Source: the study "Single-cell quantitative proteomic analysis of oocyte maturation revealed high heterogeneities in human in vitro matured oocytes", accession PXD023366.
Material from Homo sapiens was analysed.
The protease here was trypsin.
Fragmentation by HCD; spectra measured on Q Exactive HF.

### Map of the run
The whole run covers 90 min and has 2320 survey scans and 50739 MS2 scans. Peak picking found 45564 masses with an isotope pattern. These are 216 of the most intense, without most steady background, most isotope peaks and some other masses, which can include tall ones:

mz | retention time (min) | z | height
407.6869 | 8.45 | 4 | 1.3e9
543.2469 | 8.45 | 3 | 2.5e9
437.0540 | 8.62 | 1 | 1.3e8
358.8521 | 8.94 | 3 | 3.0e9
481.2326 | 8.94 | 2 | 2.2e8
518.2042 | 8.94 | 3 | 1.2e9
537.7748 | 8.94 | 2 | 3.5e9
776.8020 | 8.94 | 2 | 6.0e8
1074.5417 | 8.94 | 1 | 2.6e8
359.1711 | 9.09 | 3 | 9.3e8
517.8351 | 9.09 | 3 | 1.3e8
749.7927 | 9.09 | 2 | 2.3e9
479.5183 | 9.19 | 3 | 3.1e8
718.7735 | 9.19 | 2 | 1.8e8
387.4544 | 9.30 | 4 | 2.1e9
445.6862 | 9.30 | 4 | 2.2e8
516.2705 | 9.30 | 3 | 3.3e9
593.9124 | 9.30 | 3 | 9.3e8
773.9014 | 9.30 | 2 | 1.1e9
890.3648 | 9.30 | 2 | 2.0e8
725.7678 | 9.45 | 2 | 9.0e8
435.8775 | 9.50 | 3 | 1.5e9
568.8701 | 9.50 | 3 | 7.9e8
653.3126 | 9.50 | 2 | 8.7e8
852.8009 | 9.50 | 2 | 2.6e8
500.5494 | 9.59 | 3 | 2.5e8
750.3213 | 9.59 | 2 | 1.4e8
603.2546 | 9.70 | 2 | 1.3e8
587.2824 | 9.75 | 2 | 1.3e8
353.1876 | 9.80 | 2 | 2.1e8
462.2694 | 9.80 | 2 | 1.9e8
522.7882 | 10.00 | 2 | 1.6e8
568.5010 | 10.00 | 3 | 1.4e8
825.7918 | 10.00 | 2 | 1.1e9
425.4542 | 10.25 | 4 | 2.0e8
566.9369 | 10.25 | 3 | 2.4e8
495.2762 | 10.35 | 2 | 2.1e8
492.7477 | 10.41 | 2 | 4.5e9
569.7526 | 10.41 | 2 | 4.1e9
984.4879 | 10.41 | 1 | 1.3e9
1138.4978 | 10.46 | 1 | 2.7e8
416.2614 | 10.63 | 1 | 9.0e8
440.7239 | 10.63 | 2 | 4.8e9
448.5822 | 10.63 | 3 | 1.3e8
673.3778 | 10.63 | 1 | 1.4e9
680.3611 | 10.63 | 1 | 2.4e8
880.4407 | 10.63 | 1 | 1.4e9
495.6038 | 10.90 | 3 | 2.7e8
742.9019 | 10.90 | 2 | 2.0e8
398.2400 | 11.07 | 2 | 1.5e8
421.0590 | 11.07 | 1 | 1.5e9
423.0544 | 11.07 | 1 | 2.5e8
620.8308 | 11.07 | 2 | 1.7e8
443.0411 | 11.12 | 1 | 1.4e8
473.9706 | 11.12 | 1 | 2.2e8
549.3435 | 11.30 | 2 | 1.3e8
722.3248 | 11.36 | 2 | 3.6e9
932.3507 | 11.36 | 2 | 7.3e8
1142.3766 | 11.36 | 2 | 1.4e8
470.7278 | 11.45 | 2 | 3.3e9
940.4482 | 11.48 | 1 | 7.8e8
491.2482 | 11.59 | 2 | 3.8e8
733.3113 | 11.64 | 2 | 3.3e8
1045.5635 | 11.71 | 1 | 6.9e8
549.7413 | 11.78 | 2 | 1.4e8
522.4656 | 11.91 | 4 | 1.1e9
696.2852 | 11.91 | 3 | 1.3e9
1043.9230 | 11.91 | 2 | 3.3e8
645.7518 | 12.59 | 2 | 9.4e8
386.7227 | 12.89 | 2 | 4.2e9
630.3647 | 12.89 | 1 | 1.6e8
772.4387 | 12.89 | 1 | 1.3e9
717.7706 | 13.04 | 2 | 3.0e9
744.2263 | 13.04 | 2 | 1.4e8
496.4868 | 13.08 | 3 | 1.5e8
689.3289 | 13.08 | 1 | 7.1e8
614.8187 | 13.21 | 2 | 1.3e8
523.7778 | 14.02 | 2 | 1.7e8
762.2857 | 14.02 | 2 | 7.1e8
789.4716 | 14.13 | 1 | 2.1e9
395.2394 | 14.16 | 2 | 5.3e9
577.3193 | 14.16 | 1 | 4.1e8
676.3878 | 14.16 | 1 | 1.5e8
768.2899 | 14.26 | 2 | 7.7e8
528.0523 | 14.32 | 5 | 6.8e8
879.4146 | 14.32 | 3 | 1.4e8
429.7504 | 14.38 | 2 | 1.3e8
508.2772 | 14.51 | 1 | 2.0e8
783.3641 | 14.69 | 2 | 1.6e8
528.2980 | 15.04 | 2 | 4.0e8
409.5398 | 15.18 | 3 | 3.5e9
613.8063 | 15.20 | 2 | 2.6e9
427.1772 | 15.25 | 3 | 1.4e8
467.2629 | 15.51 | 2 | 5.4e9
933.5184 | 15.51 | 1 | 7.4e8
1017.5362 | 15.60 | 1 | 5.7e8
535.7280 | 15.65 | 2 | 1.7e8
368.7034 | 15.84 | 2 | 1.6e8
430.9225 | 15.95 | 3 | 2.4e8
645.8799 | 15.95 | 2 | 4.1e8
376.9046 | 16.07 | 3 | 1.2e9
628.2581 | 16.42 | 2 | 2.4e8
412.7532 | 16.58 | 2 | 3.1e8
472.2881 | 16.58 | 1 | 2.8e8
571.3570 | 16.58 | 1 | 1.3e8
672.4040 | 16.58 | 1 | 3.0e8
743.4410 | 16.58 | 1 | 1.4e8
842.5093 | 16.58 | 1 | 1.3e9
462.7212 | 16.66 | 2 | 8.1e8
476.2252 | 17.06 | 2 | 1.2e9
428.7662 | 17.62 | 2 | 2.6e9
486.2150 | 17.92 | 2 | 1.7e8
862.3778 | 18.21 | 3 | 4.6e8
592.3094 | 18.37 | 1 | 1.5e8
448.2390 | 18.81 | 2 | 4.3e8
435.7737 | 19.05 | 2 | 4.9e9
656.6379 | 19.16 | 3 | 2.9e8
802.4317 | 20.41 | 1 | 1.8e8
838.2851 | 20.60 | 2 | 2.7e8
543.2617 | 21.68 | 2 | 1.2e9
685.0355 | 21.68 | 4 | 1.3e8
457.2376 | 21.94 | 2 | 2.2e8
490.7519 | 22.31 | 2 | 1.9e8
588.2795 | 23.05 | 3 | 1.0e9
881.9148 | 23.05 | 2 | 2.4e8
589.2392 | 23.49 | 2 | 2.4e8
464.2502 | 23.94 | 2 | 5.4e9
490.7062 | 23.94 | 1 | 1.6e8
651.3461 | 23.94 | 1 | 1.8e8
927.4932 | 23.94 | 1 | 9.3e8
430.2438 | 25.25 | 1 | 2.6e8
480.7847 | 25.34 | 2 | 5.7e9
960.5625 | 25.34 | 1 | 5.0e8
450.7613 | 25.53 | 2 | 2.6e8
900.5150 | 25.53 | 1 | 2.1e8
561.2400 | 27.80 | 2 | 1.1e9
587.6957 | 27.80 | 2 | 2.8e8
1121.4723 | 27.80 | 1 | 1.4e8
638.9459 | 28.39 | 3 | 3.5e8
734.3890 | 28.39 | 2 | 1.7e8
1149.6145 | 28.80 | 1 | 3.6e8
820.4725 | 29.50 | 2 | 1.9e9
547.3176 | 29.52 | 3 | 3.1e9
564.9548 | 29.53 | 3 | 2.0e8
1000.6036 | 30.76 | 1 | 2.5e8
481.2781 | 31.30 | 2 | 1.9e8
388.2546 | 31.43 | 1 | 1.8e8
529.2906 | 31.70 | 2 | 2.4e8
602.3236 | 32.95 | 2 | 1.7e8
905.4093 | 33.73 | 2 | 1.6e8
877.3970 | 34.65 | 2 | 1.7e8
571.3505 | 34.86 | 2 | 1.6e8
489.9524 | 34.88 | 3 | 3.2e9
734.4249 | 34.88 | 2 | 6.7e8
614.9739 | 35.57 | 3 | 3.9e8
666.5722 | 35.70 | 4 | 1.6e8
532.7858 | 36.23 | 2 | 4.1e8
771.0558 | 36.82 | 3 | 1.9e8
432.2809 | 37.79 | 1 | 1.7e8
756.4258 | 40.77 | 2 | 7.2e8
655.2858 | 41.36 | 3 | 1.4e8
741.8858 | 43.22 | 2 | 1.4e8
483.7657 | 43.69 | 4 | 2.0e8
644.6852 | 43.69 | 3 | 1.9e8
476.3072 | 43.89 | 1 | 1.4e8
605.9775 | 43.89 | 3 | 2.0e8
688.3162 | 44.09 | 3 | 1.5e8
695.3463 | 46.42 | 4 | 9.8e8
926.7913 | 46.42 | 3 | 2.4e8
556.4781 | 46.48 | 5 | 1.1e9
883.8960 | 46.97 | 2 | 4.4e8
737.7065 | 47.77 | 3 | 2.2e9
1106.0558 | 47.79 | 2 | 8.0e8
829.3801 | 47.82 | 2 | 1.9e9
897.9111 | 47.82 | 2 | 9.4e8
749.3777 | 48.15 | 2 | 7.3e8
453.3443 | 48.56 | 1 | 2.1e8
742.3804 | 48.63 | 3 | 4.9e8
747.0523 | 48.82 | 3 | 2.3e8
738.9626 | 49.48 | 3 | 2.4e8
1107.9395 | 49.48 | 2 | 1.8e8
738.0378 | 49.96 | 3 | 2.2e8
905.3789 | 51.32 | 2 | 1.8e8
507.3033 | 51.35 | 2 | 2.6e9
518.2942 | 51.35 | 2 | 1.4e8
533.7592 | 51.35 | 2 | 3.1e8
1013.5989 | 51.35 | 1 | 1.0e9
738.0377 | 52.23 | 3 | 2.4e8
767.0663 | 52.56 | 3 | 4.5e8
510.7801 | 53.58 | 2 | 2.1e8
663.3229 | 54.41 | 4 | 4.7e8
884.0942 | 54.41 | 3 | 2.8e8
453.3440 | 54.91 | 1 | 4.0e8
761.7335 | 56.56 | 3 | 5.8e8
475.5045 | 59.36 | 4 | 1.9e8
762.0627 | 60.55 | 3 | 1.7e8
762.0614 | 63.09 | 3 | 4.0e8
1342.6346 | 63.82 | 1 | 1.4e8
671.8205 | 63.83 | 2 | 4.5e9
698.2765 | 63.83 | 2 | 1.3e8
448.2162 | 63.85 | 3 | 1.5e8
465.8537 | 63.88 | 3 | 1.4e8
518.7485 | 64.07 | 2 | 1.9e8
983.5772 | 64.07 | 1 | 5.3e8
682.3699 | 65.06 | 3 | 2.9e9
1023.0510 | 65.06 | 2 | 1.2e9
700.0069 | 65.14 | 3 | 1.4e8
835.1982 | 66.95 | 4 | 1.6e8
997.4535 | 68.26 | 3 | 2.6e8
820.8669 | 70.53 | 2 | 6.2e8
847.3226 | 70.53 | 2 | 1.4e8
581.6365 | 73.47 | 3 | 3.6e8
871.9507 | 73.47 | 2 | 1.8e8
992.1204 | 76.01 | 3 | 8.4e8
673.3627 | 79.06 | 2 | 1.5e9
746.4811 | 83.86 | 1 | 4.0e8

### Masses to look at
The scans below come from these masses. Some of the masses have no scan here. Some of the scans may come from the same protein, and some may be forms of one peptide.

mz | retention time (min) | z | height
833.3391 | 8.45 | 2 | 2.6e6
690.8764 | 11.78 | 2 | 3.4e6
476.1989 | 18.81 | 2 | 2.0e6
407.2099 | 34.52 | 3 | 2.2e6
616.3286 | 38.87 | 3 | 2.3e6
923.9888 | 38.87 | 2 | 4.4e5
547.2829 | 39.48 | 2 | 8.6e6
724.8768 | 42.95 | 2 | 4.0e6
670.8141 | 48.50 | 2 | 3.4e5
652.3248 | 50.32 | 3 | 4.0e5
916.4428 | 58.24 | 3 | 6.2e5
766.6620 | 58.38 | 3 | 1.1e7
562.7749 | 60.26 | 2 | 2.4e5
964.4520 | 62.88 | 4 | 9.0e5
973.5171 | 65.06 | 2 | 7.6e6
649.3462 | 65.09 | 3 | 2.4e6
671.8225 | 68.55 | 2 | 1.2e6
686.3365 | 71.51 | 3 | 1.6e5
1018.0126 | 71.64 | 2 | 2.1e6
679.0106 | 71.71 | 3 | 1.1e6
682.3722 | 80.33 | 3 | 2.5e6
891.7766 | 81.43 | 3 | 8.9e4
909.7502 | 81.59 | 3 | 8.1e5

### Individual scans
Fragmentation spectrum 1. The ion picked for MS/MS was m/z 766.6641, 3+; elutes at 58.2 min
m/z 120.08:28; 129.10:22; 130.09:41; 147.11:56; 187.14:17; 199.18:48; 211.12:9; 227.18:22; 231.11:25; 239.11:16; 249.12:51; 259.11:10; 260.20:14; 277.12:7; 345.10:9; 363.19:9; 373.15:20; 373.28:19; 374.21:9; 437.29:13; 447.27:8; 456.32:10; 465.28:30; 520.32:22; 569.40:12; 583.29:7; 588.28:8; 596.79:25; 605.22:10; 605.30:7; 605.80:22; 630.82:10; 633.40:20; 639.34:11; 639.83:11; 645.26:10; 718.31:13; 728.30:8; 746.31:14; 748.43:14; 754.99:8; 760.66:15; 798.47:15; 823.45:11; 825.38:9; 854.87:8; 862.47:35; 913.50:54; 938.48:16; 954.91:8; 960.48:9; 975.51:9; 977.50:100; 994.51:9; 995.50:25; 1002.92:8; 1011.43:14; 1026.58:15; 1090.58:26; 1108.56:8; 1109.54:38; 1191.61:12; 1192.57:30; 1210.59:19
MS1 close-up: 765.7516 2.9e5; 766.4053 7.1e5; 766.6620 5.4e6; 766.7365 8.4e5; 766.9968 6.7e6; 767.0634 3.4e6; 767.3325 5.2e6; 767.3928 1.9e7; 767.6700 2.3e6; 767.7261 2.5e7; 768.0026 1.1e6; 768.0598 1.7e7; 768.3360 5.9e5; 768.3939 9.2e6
Assigned peaks: 147.11 y1 +K, 363.19 y3 +SE, 1011.43 y17++, 277.12 b2 +EF, 129.10 y1-H2O, 130.09 y1-NH3, 259.11 b2-H2O, 373.15 b3-H2O, 1002.92 b17-H2O++, 249.12 a2, 760.66 precursor-H2O+++, 120.08 immonium F
Rank 1: EFNAETFTFHADIC[Carbamidomethyl]TLSEK with a calcium ion in place of two protons (+37.947 Da); the site is not settled
Reliability: 25%
Alternative assignments: none of these, 75%
Source protein: Albumin (ALB, P02768), if the peptide is right

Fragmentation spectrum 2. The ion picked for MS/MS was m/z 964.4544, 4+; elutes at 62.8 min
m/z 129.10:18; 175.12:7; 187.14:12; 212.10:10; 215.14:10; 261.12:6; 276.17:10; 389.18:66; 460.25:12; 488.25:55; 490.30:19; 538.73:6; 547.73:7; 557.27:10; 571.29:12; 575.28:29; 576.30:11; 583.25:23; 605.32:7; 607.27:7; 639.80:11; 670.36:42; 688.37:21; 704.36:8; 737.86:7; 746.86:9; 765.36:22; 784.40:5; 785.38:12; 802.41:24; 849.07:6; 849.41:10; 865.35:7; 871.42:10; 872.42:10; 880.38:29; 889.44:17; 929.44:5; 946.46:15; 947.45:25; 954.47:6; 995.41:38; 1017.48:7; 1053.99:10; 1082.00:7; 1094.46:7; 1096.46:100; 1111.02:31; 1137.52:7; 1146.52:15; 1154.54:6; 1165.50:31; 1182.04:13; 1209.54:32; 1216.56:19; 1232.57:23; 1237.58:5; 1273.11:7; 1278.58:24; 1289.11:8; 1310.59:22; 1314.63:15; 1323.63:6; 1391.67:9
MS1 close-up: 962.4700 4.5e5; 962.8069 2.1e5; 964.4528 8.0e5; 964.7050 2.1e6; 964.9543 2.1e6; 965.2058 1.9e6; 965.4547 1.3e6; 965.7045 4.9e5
Assigned peaks: 175.12 y1 +R, 276.17 y2 +T, 490.30 y4 +TI, 605.32 y5 +D, 765.36 y6 +C[Carbamidomethyl], 880.38 y7 +D, 995.41 y8 +D, 1096.46 y9 +T, 1209.54 y10 +I, 1310.59 y11 +T, 1017.48 y17++, 1082.00 y18++ +E, 1146.52 y19++ +E, 1182.04 y20++ +A, 1232.57 y21++ +T, 1289.11 y22++ +L, 607.27 b5, 865.35 b7 +EE, 1094.46 b9 +TQ, 547.73 b9++, 1165.50 b10 +A, 583.25 b10++, 1278.58 b11 +L, 639.80 b11++, 1391.67 b12 +L, 746.86 b13++ +T, 1053.99 b18++, 1111.02 b19++ +N, 1216.56 b21++ +PN, 1273.11 b22++ +L, 849.07 b22+++, 1323.63 b23++ +T, 1137.52 y19-H2O++, 538.73 b9-H2O++, 737.86 b13-H2O++, 1314.63 b23-H2O++, 187.14 internal LT-CO, 212.10 internal NP, 215.14 internal LT, 849.41 b22+++ isotope
Rank 1: KTDFDEETQALLTAEEERNPNLTITDDC[Carbamidomethyl]DTITR
Reliability: 99%
Alternative assignments: none
Source protein: NACHT, LRR and PYD domains-containing protein 4 (NLRP4, Q96MN2)

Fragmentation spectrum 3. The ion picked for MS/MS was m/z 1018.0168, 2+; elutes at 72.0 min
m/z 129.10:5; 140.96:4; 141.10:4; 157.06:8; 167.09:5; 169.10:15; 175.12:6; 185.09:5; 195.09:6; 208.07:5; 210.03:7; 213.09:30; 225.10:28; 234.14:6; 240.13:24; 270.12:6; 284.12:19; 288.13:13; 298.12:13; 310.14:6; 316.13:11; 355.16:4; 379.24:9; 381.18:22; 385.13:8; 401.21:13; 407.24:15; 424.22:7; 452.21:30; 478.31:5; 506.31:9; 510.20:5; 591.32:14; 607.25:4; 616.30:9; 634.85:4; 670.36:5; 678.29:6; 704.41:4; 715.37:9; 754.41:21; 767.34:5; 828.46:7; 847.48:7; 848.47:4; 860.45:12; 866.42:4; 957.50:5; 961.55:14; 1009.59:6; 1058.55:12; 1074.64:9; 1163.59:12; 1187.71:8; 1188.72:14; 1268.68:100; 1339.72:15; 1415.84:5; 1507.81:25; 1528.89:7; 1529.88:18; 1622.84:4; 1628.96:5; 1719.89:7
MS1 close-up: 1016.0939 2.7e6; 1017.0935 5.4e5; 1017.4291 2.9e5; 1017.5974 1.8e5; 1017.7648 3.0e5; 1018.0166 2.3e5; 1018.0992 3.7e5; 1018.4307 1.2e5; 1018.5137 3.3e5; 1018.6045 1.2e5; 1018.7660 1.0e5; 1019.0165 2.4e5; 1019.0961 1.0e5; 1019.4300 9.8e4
Assigned peaks: 175.12 y1 +R, 401.21 y3 +PE, 616.30 y5 +SQ, 715.37 y6 +V, 828.46 y7 +I, 957.50 y8 +E, 1058.55 y9 +T, 1268.68 y11 +PI, 634.85 y11++, 1339.72 y12 +A, 670.36 y12++, 1507.81 y14 +PA, 754.41 y14++, 1622.84 y15 +D, 1719.89 y16 +P, 860.45 y16++, 316.13 b2 +EW, 767.34 b7, 298.12 b2-H2O, 510.20 b4-H2O, 607.25 b5-H2O, 678.29 b6-H2O, 288.13 a2, 141.10 internal PA-CO, 169.10 internal PA, 185.09 internal PD-CO, 213.09 internal PD, 240.13 internal PAA, 284.12 internal DPA, 310.14 internal PDP, 355.16 internal QPE, 381.18 internal PDPA, 452.21 internal PDPAA
Rank 1: EWPDPAAPITEIVSQPER
Reliability: 99%
Alternative assignments: none
Source protein: NACHT, LRR and PYD domains-containing protein 4 (NLRP4, Q96MN2)
Looks chimeric with: VLGHVNNILISAVLPTAFR, charge 2, m/z 1017.60; its peaks: 407.24 b4, 506.31 b5, 591.32 y5, 704.41 y6, 847.48 b8, 961.55 y9, 1074.64 y10, 1187.71 y11, 1528.89 y14

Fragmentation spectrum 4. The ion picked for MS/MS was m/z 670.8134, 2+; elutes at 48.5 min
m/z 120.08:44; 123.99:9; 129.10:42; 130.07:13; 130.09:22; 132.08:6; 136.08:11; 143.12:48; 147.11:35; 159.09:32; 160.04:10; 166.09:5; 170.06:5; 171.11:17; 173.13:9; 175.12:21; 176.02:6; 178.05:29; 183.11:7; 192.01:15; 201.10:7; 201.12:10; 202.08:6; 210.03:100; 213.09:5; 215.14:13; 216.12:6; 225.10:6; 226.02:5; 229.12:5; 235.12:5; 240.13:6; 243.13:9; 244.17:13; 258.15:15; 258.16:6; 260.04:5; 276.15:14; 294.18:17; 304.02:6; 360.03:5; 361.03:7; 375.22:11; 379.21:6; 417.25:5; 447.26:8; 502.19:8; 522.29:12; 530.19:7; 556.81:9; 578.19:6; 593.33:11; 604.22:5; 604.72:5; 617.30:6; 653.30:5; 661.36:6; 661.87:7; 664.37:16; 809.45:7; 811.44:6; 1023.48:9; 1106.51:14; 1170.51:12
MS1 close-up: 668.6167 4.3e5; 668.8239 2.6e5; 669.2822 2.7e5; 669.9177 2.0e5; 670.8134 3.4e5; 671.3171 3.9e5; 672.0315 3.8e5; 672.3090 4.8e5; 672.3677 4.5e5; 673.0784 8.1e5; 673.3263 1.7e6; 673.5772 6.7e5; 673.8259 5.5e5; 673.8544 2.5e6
Assigned peaks: 147.11 y1 +K, 276.15 y2 +E, 375.22 y3 +V, 522.29 y4 +F, 593.33 y5 +A, 664.37 y6 +A, 811.44 y7 +F, 1023.48 y9 +D[Dehydrated]D, 1170.51 y10 +M[Oxidation], 171.11 b2 +AV, 530.19 b5 +M[Oxidation]D[Dehydrated]D, 129.10 y1-H2O, 130.09 y1-NH3, 258.15 y2-H2O, 1106.51 y10-CH4SO, 143.12 a2, 502.19 a5, 120.08 immonium F
Rank 1: AVM[Oxidation]D[Dehydrated]DFAAFVEK
Reliability: 45%
Alternative assignments: AVM[Oxidation]DD[Dehydrated]FAAFVEK, 45%
Positional isomers that this scan does not fully resolve.
Source protein: Albumin (ALB, P02768)

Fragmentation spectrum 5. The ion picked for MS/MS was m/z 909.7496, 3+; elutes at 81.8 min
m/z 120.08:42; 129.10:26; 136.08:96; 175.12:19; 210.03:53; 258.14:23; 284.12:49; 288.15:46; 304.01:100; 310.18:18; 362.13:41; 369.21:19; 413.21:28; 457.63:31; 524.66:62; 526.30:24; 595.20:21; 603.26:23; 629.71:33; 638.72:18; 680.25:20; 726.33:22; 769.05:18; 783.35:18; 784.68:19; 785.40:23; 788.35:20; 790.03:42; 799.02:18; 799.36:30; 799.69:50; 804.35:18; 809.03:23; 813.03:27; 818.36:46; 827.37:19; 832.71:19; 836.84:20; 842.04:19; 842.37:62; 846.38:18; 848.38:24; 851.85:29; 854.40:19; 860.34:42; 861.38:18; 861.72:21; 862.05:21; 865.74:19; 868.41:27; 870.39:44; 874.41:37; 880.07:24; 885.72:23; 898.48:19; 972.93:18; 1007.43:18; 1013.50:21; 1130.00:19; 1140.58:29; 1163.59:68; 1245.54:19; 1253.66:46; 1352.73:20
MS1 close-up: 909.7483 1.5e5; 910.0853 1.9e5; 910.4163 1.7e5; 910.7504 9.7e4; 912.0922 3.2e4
Assigned peaks: 413.21 y3 +HEK, 526.30 y4 +L, 785.40 y6 +C[Carbamidomethyl]V, 898.48 y7 +L, 1140.58 y9 +NQ, 1253.66 y10 +L, 1352.73 y11 +V, 288.15 b2 +RM, 595.20 b9++, 638.72 b10++ +S, 129.10 y1-H2O, 258.14 y2-H2O, 629.71 b10-H2O++, 136.08 immonium Y
Rank 1: RMPC[Carbamidomethyl]AEDYLSVVLNQLC[Carbamidomethyl]VLHEK and an iron(III) ion in place of three protons (+52.911 Da), position not fixed by the fragments
Reliability: 40%
Alternative assignments: none of these, 60%
Source protein: Albumin (ALB, P02768), if the peptide is right

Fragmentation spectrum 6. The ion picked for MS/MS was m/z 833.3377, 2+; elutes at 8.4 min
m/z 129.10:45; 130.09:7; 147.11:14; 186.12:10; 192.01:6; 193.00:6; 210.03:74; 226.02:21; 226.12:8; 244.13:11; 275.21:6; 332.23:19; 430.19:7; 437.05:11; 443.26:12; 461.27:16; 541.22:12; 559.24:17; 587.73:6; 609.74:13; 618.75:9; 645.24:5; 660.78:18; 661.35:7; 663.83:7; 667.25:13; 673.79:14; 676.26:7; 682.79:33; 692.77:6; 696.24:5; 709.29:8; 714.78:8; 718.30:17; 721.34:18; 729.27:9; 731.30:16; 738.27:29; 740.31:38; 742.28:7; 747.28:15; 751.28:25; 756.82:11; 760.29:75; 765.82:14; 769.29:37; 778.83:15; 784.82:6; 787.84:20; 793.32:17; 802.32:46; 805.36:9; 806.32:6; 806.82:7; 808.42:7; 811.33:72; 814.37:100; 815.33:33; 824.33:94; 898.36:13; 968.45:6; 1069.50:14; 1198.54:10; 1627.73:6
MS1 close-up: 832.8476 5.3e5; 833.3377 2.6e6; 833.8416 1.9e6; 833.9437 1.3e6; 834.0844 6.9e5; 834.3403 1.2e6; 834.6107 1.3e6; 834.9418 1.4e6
Assigned peaks: -
Rank 1: unknown

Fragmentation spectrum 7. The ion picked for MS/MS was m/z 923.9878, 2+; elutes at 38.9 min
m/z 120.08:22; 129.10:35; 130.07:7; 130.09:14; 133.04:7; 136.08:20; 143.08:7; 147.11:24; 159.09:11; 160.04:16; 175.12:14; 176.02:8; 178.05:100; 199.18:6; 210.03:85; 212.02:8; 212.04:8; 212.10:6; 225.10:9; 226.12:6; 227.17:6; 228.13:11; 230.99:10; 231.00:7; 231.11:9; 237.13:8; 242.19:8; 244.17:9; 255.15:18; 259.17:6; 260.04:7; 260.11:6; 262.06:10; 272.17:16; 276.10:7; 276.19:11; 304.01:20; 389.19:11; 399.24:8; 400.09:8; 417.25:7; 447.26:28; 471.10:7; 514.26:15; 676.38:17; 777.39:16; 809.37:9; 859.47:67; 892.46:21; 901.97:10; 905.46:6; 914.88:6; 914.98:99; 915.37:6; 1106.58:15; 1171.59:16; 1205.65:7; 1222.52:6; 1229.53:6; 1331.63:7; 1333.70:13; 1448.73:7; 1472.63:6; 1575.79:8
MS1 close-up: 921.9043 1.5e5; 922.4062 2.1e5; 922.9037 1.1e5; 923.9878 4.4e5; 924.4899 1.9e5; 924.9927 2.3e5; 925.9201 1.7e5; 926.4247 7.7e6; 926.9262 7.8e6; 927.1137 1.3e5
Assigned peaks: 175.12 y1 +R, 272.17 y2 +P, 676.38 y5 +IYQ, 892.46 y7 +SE, 1106.58 y9 +TI, 1205.65 y10 +V, 1333.70 y11 +Q, 1448.73 y12 +D, 859.47 y14++ +LR, 399.24 b3 +ELR, 514.26 b4 +D, 1171.59 b10, 1575.79 b13 +IYQ, 255.15 y2-NH3, 914.98 precursor-H2O++, 136.08 immonium Y
Rank 1: ELRDQVTISEIYQPR
Reliability: 99%
Alternative assignments: none
Source protein: NACHT, LRR and PYD domains-containing protein 4 (NLRP4, Q96MN2)

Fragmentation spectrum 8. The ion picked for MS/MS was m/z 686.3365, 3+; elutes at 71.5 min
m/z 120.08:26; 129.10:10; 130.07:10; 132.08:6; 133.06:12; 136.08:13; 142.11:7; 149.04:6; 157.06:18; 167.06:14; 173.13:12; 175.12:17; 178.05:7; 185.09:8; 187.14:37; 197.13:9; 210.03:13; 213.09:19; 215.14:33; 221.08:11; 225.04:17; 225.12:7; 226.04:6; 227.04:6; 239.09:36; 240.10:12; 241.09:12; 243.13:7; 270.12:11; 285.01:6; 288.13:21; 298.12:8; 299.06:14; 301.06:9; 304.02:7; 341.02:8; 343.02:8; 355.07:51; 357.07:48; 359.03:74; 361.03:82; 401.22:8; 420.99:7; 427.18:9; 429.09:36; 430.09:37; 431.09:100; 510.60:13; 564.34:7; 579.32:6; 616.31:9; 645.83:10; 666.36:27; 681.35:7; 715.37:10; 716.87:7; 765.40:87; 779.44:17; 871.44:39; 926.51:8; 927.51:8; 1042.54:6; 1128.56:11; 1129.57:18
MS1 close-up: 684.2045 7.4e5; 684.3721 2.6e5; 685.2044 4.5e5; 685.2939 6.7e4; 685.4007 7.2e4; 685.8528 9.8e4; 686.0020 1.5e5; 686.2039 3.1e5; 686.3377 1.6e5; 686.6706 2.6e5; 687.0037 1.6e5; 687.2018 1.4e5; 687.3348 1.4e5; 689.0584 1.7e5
Relative to scan 3, this peptide measures about 21.97 Da heavier. Recurring here: scan 3's y1, y3, y5 and y6. Shifted by that mass, divided by the ion's charge: scan 3's y11++ to 645.83, y12++ to 681.35, y14++ to 765.40, y16++ to 871.44.
Assigned peaks: 175.12 y1 +R, 401.22 y3 +PE, 616.31 y5 +SQ, 715.37 y6 +V, 645.83 y11++, 681.35 y12++ +A, 716.87 y13++ +A, 765.40 y14++ +P, 871.44 y16++ +PD, 298.12 b2-H2O, 288.13 a2
Rank 1: EWPDPAAPITEIVSQPER and a sodium ion in place of a proton (+21.982 Da), position not fixed by the fragments
Reliability: 90%
Alternative assignments: none
Source protein: NACHT, LRR and PYD domains-containing protein 4 (NLRP4, Q96MN2)

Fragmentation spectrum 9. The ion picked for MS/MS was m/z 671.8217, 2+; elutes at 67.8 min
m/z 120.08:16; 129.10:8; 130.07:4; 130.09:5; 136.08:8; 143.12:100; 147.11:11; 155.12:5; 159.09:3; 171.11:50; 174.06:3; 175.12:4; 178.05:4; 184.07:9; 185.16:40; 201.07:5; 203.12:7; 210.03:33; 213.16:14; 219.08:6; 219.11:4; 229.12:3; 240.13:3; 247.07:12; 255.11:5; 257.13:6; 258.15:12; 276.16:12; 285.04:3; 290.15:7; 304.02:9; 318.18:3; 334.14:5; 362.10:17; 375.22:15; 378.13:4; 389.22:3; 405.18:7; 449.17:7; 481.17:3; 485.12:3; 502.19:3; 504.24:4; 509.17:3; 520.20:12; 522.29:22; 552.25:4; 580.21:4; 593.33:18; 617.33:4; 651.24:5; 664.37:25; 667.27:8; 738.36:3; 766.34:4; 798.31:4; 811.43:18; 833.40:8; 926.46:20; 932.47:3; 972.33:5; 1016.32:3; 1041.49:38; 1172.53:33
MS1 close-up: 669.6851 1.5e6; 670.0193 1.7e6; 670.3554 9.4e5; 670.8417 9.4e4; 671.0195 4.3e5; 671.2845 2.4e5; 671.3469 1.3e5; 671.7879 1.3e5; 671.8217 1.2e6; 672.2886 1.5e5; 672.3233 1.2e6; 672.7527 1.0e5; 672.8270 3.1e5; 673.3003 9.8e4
Assigned peaks: 147.11 y1 +K, 276.16 y2 +E, 375.22 y3 +V, 522.29 y4 +F, 593.33 y5 +A, 664.37 y6 +A, 811.43 y7 +F, 926.46 y8 +D, 1041.49 y9 +D, 1172.53 y10 +M, 171.11 b2 +AV, 129.10 y1-H2O, 130.09 y1-NH3, 258.15 y2-H2O, 143.12 a2, 219.08 internal MD-CO, 219.11 internal FA, 229.12 internal VE, 247.07 internal MD, 290.15 internal FAA, 318.18 internal AFV, 334.14 internal DFA, 362.10 internal MDD, 378.13 internal DDF, 389.22 internal AAFV, 405.18 internal DFAA, 449.17 internal DDFA, 509.17 internal MDDF, 120.08 immonium F
Rank 1: AVMDDFAAFVEK
Reliability: 99%
Alternative assignments: none
Source protein: Albumin (ALB, P02768)

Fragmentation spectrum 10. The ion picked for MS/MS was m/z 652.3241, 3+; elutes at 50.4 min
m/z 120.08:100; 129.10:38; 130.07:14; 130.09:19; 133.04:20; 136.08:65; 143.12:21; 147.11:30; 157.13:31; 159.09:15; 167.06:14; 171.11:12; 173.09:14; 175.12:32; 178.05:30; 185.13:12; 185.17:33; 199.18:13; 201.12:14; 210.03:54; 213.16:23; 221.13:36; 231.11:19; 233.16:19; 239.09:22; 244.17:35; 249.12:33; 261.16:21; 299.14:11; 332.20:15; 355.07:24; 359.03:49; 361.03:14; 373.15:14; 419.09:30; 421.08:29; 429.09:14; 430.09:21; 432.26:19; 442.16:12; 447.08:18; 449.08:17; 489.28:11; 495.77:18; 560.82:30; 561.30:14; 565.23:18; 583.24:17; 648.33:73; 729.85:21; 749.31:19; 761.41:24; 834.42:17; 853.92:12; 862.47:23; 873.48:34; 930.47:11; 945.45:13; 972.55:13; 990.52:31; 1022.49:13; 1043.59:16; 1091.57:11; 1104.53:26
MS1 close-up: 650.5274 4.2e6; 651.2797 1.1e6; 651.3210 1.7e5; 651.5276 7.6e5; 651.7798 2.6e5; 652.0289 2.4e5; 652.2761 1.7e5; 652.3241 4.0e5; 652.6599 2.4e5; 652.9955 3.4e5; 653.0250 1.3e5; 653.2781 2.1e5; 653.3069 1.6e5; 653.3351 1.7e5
Assigned peaks: 175.12 y1 +R, 432.26 y3 +KE, 561.30 y4 +E, 648.33 y5 +S, 761.41 y6 +L, 862.47 y7 +T, 1022.49 y8 +C[Carbamidomethyl], 729.85 y12++, 853.92 y14++ +TF, 249.12 b2 +TF, 231.11 b2-H2O, 221.13 a2, 120.08 immonium F, 133.04 immonium C(cam)
Rank 1: TFTFHADIC[Carbamidomethyl]TLSEKER
Reliability: 90%
Alternative assignments: none
Source protein: Albumin (ALB, P02768)

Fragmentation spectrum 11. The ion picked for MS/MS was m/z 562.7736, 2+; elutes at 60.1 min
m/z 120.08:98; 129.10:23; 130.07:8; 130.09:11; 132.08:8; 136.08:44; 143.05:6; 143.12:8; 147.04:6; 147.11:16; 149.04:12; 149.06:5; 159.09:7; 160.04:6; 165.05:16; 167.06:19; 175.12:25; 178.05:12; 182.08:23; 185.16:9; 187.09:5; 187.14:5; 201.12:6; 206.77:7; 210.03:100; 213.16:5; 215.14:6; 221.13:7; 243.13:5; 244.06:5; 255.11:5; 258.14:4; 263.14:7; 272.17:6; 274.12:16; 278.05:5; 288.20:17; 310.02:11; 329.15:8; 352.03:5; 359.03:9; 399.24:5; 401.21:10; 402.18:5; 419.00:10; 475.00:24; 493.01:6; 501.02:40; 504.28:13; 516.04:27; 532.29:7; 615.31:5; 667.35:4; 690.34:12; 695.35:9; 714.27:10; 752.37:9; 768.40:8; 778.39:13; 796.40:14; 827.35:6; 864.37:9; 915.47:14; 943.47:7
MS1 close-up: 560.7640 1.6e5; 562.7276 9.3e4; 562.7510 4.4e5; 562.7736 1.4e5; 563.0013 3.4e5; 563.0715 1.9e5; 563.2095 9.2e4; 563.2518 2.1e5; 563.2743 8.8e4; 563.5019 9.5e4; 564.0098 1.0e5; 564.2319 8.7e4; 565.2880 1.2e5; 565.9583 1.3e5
Assigned peaks: 182.08 y1 +Y, 329.15 y2 +F, 532.29 b4, 695.35 b5 +Y, 796.40 b6 +T, 943.47 b7 +F, 255.11 b2-NH3, 402.18 b3-NH3, 778.39 b6-H2O, 667.35 a5, 768.40 a6, 915.47 a7, 120.08 immonium F, 136.08 immonium Y
Rank 1: DRFLYTFY
Reliability: 75%
Alternative assignments: none of these, 25%
Source protein: NACHT, LRR and PYD domains-containing protein 4 (NLRP4, Q96MN2), if the peptide is right

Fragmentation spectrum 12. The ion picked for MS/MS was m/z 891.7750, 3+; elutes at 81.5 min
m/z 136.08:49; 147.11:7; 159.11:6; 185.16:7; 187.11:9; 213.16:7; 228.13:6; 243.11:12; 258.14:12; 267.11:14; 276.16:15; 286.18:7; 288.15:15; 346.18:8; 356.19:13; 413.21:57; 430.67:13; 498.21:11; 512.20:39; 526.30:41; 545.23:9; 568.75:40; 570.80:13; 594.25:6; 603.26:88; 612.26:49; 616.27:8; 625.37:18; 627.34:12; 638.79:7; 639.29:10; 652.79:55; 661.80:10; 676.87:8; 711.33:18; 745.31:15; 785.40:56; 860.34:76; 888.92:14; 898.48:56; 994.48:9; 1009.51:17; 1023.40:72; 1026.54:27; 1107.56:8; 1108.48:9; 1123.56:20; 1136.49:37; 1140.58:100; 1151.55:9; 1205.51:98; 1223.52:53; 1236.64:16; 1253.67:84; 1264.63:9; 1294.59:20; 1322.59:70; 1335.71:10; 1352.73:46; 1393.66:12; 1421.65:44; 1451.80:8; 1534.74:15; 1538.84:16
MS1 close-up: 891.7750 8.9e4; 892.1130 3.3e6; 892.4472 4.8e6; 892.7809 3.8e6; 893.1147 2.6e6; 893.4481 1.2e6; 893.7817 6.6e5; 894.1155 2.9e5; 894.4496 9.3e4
Assigned peaks: -
Rank 1: no peptide assigned

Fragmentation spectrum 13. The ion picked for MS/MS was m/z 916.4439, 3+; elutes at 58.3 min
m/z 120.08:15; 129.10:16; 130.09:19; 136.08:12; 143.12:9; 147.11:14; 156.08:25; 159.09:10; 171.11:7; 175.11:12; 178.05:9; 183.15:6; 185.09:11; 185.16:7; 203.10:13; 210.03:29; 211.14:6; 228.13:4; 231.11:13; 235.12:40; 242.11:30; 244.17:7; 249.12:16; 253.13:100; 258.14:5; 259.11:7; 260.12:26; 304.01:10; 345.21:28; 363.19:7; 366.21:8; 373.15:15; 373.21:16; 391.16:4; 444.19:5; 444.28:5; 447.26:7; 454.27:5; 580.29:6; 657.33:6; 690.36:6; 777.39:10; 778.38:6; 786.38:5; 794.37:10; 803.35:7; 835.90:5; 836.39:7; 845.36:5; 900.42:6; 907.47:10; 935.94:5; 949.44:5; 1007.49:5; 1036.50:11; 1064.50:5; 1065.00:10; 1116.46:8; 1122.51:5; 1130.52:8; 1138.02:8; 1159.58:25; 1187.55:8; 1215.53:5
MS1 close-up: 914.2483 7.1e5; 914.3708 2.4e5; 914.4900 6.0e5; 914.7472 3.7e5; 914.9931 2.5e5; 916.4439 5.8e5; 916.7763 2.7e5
Assigned peaks: 147.11 y1 +K, 363.19 y3 +SE, 1036.50 y9, 1130.52 y19++, 949.44 b16++, 129.10 y1-H2O, 130.09 y1-NH3, 258.14 y2-H2O, 120.08 immonium F, 136.08 immonium Y
Rank 1: YVPKEFNAETFTFHADIC[Carbamidomethyl]TLSEK
Reliability: 60%
Alternative assignments: none of these, 40%
Source protein: Albumin (ALB, P02768), if the peptide is right

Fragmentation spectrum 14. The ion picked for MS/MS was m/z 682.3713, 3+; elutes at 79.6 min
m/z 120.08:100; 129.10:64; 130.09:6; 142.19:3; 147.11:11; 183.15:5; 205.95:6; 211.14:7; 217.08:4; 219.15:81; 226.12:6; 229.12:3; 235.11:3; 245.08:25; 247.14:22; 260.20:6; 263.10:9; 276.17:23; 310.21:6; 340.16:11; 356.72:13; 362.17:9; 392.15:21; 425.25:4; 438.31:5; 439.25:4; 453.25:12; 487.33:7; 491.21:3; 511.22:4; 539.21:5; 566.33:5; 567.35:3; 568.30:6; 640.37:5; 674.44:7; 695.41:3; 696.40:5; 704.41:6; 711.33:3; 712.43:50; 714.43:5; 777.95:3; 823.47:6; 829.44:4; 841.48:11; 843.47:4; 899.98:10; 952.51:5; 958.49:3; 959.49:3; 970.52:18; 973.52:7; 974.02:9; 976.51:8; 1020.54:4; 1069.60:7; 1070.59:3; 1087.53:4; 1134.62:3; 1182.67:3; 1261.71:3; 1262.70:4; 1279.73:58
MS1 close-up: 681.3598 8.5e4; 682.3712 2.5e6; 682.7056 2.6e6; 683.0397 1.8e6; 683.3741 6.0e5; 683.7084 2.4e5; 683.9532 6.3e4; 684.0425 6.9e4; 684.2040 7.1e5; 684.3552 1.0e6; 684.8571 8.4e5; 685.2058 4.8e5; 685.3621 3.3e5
Assigned peaks: 147.11 y1 +K, 260.20 y2 +I, 487.33 y4 +NL, 712.43 y6 +PQ, 356.72 y6++, 841.48 y7 +E, 970.52 y8 +E, 1069.60 y9 +V, 1182.67 y10 +L, 1279.73 y11 +P, 640.37 y11++, 704.41 y12++ +K, 777.95 y13++ +F, 899.98 y15++ +DE, 973.52 y16++ +F, 247.14 b2 +VF, 362.17 b3 +D, 491.21 b4 +E, 976.51 b8, 129.10 y1-H2O, 130.09 y1-NH3, 695.41 y6-NH3, 823.47 y7-H2O, 952.51 y8-H2O, 1261.71 y11-H2O, 1262.70 y11-NH3, 959.49 b8-NH3, 219.15 a2, 183.15 internal PL-CO, 211.14 internal PL, 217.08 internal DE-CO, 226.12 internal PQ, 229.12 internal VE, 235.11 internal FD-CO, 245.08 internal DE, 263.10 internal FD, 276.17 internal FK, 310.21 internal PLV, 340.16 internal PQN, 392.15 internal FDE, 438.31 internal KPLV, 439.25 internal PLVE, 453.25 internal PQNL, 539.21 internal FDEF, 566.33 internal PQNLI, 568.30 internal PLVEE, 120.08 immonium F, 974.02 y16++ isotope
Rank 1: VFDEFKPLVEEPQNLIK
Reliability: 99%
Alternative assignments: none
Source protein: Albumin (ALB, P02768)

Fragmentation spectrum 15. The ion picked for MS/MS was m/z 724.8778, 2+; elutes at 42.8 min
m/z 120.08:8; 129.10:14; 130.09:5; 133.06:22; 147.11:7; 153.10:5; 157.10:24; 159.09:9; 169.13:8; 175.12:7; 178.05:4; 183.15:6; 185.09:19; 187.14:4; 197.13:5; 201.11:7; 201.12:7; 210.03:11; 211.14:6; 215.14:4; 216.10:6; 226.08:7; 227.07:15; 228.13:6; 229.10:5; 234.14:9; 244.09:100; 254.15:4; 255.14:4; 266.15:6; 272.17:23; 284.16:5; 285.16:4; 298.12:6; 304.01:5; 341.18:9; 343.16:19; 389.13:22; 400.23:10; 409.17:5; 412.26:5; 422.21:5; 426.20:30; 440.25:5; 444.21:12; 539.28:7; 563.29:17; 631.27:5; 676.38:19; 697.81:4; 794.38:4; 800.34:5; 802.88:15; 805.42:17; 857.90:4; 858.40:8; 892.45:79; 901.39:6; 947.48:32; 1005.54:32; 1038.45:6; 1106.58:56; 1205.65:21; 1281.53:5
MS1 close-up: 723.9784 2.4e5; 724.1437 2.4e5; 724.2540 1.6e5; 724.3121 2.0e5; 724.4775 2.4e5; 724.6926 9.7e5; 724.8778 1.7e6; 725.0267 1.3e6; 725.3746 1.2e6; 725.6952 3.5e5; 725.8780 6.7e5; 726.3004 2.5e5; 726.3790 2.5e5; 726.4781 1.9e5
Against scan 7, this peptide measures about 398.22 Da lighter. Recurring here: that scan's y1, y2, y5, y7, y9 and y10.
Assigned peaks: 175.12 y1 +R, 272.17 y2 +P, 400.23 y3 +Q, 563.29 y4 +Y, 676.38 y5 +I, 805.42 y6 +E, 892.45 y7 +S, 1005.54 y8 +I, 1106.58 y9 +T, 1205.65 y10 +V, 244.09 b2 +DQ, 343.16 b3 +V, 444.21 b4 +T, 255.14 y2-NH3, 226.08 b2-H2O, 227.07 b2-NH3, 426.20 b4-H2O, 539.28 b5-H2O, 216.10 a2, 187.14 internal TI-CO, 197.13 internal TI-H2O, 201.12 internal VT, 215.14 internal TI, 228.13 internal QV
Rank 1: DQVTISEIYQPR
Reliability: 99%
Alternative assignments: none
Source protein: NACHT, LRR and PYD domains-containing protein 4 (NLRP4, Q96MN2)
Looks chimeric with: SPVGVQPILNEHTFC[Carbamidomethyl]AGMSK, charge 3, m/z 724.69; its peaks: 147.11 y1, 185.09 b2, 234.14 y2, 284.16 b3, 341.18 b4, 422.21 y4, 440.25 b5, 800.34 y7, 901.39 y8, 1038.45 y9, 1281.53 y11

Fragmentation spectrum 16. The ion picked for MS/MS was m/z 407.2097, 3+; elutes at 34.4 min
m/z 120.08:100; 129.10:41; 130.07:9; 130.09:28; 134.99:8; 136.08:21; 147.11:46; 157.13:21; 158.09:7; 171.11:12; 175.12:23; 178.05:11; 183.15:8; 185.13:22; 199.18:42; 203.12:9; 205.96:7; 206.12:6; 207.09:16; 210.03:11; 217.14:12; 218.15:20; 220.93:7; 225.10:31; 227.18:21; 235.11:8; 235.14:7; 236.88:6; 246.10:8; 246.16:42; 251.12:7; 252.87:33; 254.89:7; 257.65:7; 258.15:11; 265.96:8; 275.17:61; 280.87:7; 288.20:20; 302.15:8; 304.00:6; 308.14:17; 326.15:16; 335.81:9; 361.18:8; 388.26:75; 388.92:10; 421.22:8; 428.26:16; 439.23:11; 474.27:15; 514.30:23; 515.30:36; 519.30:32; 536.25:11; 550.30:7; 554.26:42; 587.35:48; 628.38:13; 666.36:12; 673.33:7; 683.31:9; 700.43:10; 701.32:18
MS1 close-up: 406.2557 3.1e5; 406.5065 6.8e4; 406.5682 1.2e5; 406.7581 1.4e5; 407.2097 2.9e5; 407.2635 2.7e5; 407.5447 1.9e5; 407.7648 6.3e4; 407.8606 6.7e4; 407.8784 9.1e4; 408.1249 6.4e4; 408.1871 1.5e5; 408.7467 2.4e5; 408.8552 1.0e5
Assigned peaks: 147.11 y1 +K, 218.15 y2 +A, 275.17 y3 +G, 388.26 y4 +L, 519.30 y5 +M, 666.36 y6 +F, 225.10 b2 +HS, 326.15 b3 +T, 439.23 b4 +L, 554.26 b5 +D, 701.32 b6 +F, 129.10 y1-H2O, 130.09 y1-NH3, 207.09 b2-H2O, 308.14 b3-H2O, 421.22 b4-H2O, 536.25 b5-H2O, 683.31 b6-H2O, 673.33 a6, 171.11 internal LG, 302.15 internal MLG, 120.08 immonium F
Rank 1: HSTLDFMLGAK
Reliability: 99%
Alternative assignments: none
Source protein: Spermine synthase (SMS, P52788)

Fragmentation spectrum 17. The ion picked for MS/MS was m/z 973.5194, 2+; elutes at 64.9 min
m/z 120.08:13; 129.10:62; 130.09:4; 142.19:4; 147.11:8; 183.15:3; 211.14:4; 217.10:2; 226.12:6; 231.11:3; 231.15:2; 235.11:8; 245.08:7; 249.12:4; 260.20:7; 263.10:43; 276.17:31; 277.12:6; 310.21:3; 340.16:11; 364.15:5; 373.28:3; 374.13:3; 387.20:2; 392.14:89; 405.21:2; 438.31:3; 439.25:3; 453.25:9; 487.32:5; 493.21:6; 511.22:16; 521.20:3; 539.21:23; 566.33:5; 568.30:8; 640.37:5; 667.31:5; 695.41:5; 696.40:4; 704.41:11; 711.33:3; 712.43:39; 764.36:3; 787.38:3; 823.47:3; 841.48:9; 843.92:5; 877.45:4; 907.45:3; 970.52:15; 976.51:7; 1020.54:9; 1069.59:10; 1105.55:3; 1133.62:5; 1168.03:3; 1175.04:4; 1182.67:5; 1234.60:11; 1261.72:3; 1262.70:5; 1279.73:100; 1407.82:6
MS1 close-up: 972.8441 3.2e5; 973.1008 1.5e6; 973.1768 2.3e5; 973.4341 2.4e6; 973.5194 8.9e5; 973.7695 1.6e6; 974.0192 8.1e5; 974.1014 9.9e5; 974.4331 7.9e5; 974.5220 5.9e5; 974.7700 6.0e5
Compared with scan 14, this peptide measures about 99.07 Da lighter. Recurring here: scan 14's y6, y7, y8, y9, y10, y11, y11++ and y12++. Moved by the same mass: that scan's b3 to 263.10 (b2 here), b4 to 392.14 (b3 here), b8 to 877.45 (b7 here).
Assigned peaks: 147.11 y1 +K, 260.20 y2 +I, 373.28 y3 +L, 487.32 y4 +N, 712.43 y6 +PQ, 841.48 y7 +E, 970.52 y8 +E, 1069.59 y9 +V, 1182.67 y10 +L, 1279.73 y11 +P, 640.37 y11++, 1407.82 y12 +K, 704.41 y12++, 263.10 b2 +FD, 392.14 b3 +E, 539.21 b4 +F, 667.31 b5 +K, 764.36 b6 +P, 877.45 b7 +L, 976.51 b8 +V, 1105.55 b9 +E, 1234.60 b10 +E, 787.38 b13++ +PQN, 843.92 b14++ +L, 129.10 y1-H2O, 130.09 y1-NH3, 695.41 y6-NH3, 823.47 y7-H2O, 1261.72 y11-H2O, 1262.70 y11-NH3, 374.13 b3-H2O, 521.20 b4-H2O, 235.11 a2, 364.15 a3, 511.22 a4, 183.15 internal PL-CO, 211.14 internal PL, 226.12 internal PQ, 245.08 internal DE, 249.12 internal EF-CO, 276.17 internal FK, 277.12 internal EF, 310.21 internal PLV, 340.16 internal PQN, 387.20 internal EFK-H2O, 405.21 internal EFK, 438.31 internal KPLV, 439.25 internal PLVE, 453.25 internal PQNL, 566.33 internal PQNLI, 568.30 internal PLVEE, 120.08 immonium F
Rank 1: FDEFKPLVEEPQNLIK
Reliability: 99%
Alternative assignments: none
Source protein: Albumin (ALB, P02768)

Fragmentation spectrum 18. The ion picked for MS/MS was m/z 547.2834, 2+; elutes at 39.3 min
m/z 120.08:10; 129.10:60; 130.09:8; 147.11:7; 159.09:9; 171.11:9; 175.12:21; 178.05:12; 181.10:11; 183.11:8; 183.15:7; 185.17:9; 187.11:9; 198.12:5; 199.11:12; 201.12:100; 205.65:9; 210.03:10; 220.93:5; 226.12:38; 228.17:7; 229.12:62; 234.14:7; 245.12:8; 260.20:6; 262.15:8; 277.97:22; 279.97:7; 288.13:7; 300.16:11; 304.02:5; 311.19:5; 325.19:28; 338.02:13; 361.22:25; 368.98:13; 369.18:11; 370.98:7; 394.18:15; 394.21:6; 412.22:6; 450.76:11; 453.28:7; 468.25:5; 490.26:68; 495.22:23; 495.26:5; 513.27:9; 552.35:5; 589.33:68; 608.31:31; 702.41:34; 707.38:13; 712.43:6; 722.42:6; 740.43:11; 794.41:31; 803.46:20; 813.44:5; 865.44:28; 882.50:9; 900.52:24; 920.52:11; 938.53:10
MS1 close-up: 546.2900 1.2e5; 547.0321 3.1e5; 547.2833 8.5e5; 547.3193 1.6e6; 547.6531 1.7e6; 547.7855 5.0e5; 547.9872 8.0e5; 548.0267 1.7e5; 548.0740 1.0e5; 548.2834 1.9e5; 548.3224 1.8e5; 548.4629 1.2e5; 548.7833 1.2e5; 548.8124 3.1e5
Assigned peaks: 147.11 y1 +K, 234.14 y2 +S, 394.18 y3 +C[Carbamidomethyl], 495.22 y4 +T, 608.31 y5 +L, 707.38 y6 +V, 794.41 y7 +S, 865.44 y8 +A, 229.12 b2 +DL, 300.16 b3 +A, 129.10 y1-H2O, 130.09 y1-NH3, 369.18 b4-H2O, 468.25 b5-H2O, 201.12 a2
Rank 1: DLASVLTC[Carbamidomethyl]SK
Reliability: 99%
Alternative assignments: none
Source protein: NACHT, LRR and PYD domains-containing protein 4 (NLRP4, Q96MN2)
Looks chimeric with: KVPQVSTPTLVEVSR, charge 3, m/z 547.32; its peaks: 175.12 y1, 228.17 b2, 262.15 y2, 361.22 y3, 453.28 b4, 490.26 y4, 552.35 b5, 589.33 y5, 702.41 y6, 740.43 b7, 803.46 y7, 900.52 y8, 938.53 b9

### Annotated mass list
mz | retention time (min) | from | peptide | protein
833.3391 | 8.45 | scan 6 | unlabelled | -
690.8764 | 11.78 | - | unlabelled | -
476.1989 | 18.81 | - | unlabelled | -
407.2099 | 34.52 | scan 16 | HSTLDFMLGAK | SMS
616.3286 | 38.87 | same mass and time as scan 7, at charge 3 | ELRDQVTISEIYQPR | NLRP4
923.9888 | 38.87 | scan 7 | ELRDQVTISEIYQPR | NLRP4
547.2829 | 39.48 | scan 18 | DLASVLTC[Carbamidomethyl]SK | NLRP4
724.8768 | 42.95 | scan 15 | DQVTISEIYQPR | NLRP4
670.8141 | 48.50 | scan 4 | AVM[Oxidation]D[Dehydrated]DFAAFVEK (site uncertain) | ALB
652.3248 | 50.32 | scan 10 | TFTFHADIC[Carbamidomethyl]TLSEKER | ALB
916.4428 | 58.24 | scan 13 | YVPKEFNAETFTFHADIC[Carbamidomethyl]TLSEK (uncertain) | ALB, if the peptide is right
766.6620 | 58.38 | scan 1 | EFNAETFTFHADIC[Carbamidomethyl]TLSEK, carrying a calcium ion in place of two protons (+37.947 Da) at an undetermined site (only a guess) | ALB, if the peptide is right
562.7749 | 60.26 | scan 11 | DRFLYTFY (uncertain) | NLRP4, if the peptide is right
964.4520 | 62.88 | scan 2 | KTDFDEETQALLTAEEERNPNLTITDDC[Carbamidomethyl]DTITR | NLRP4
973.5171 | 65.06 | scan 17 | FDEFKPLVEEPQNLIK | ALB
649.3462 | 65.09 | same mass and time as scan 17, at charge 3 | FDEFKPLVEEPQNLIK | ALB
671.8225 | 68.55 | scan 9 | AVMDDFAAFVEK | ALB
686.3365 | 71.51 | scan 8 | EWPDPAAPITEIVSQPER and a sodium ion in place of a proton (+21.982 Da), position not fixed by the fragments | NLRP4
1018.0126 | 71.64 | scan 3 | EWPDPAAPITEIVSQPER | NLRP4
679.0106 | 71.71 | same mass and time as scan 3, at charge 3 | EWPDPAAPITEIVSQPER | NLRP4
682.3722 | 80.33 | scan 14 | VFDEFKPLVEEPQNLIK | ALB
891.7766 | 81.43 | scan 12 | unlabelled | -
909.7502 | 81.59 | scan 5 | RMPC[Carbamidomethyl]AEDYLSVVLNQLC[Carbamidomethyl]VLHEK + an iron(III) ion in place of three protons (+52.911 Da) (site open) (only a guess) | ALB, if the peptide is right

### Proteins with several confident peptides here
- Scans 2, 3, 7, 8, 15 and 18: 5 peptides of NACHT, LRR and PYD domains-containing protein 4 (NLRP4, Q96MN2). These scans cover residues 208-225, 286-300, 912-921 and 959-991 of its 994 residues. Scan 11 may belong here too.
- Scans 4, 9, 10, 14 and 17: 4 peptides of Albumin (ALB, P02768). These scans cover residues 397-413, 530-545 and 570-581 of its 609 residues. Scans 1, 5 and 13 may belong here too.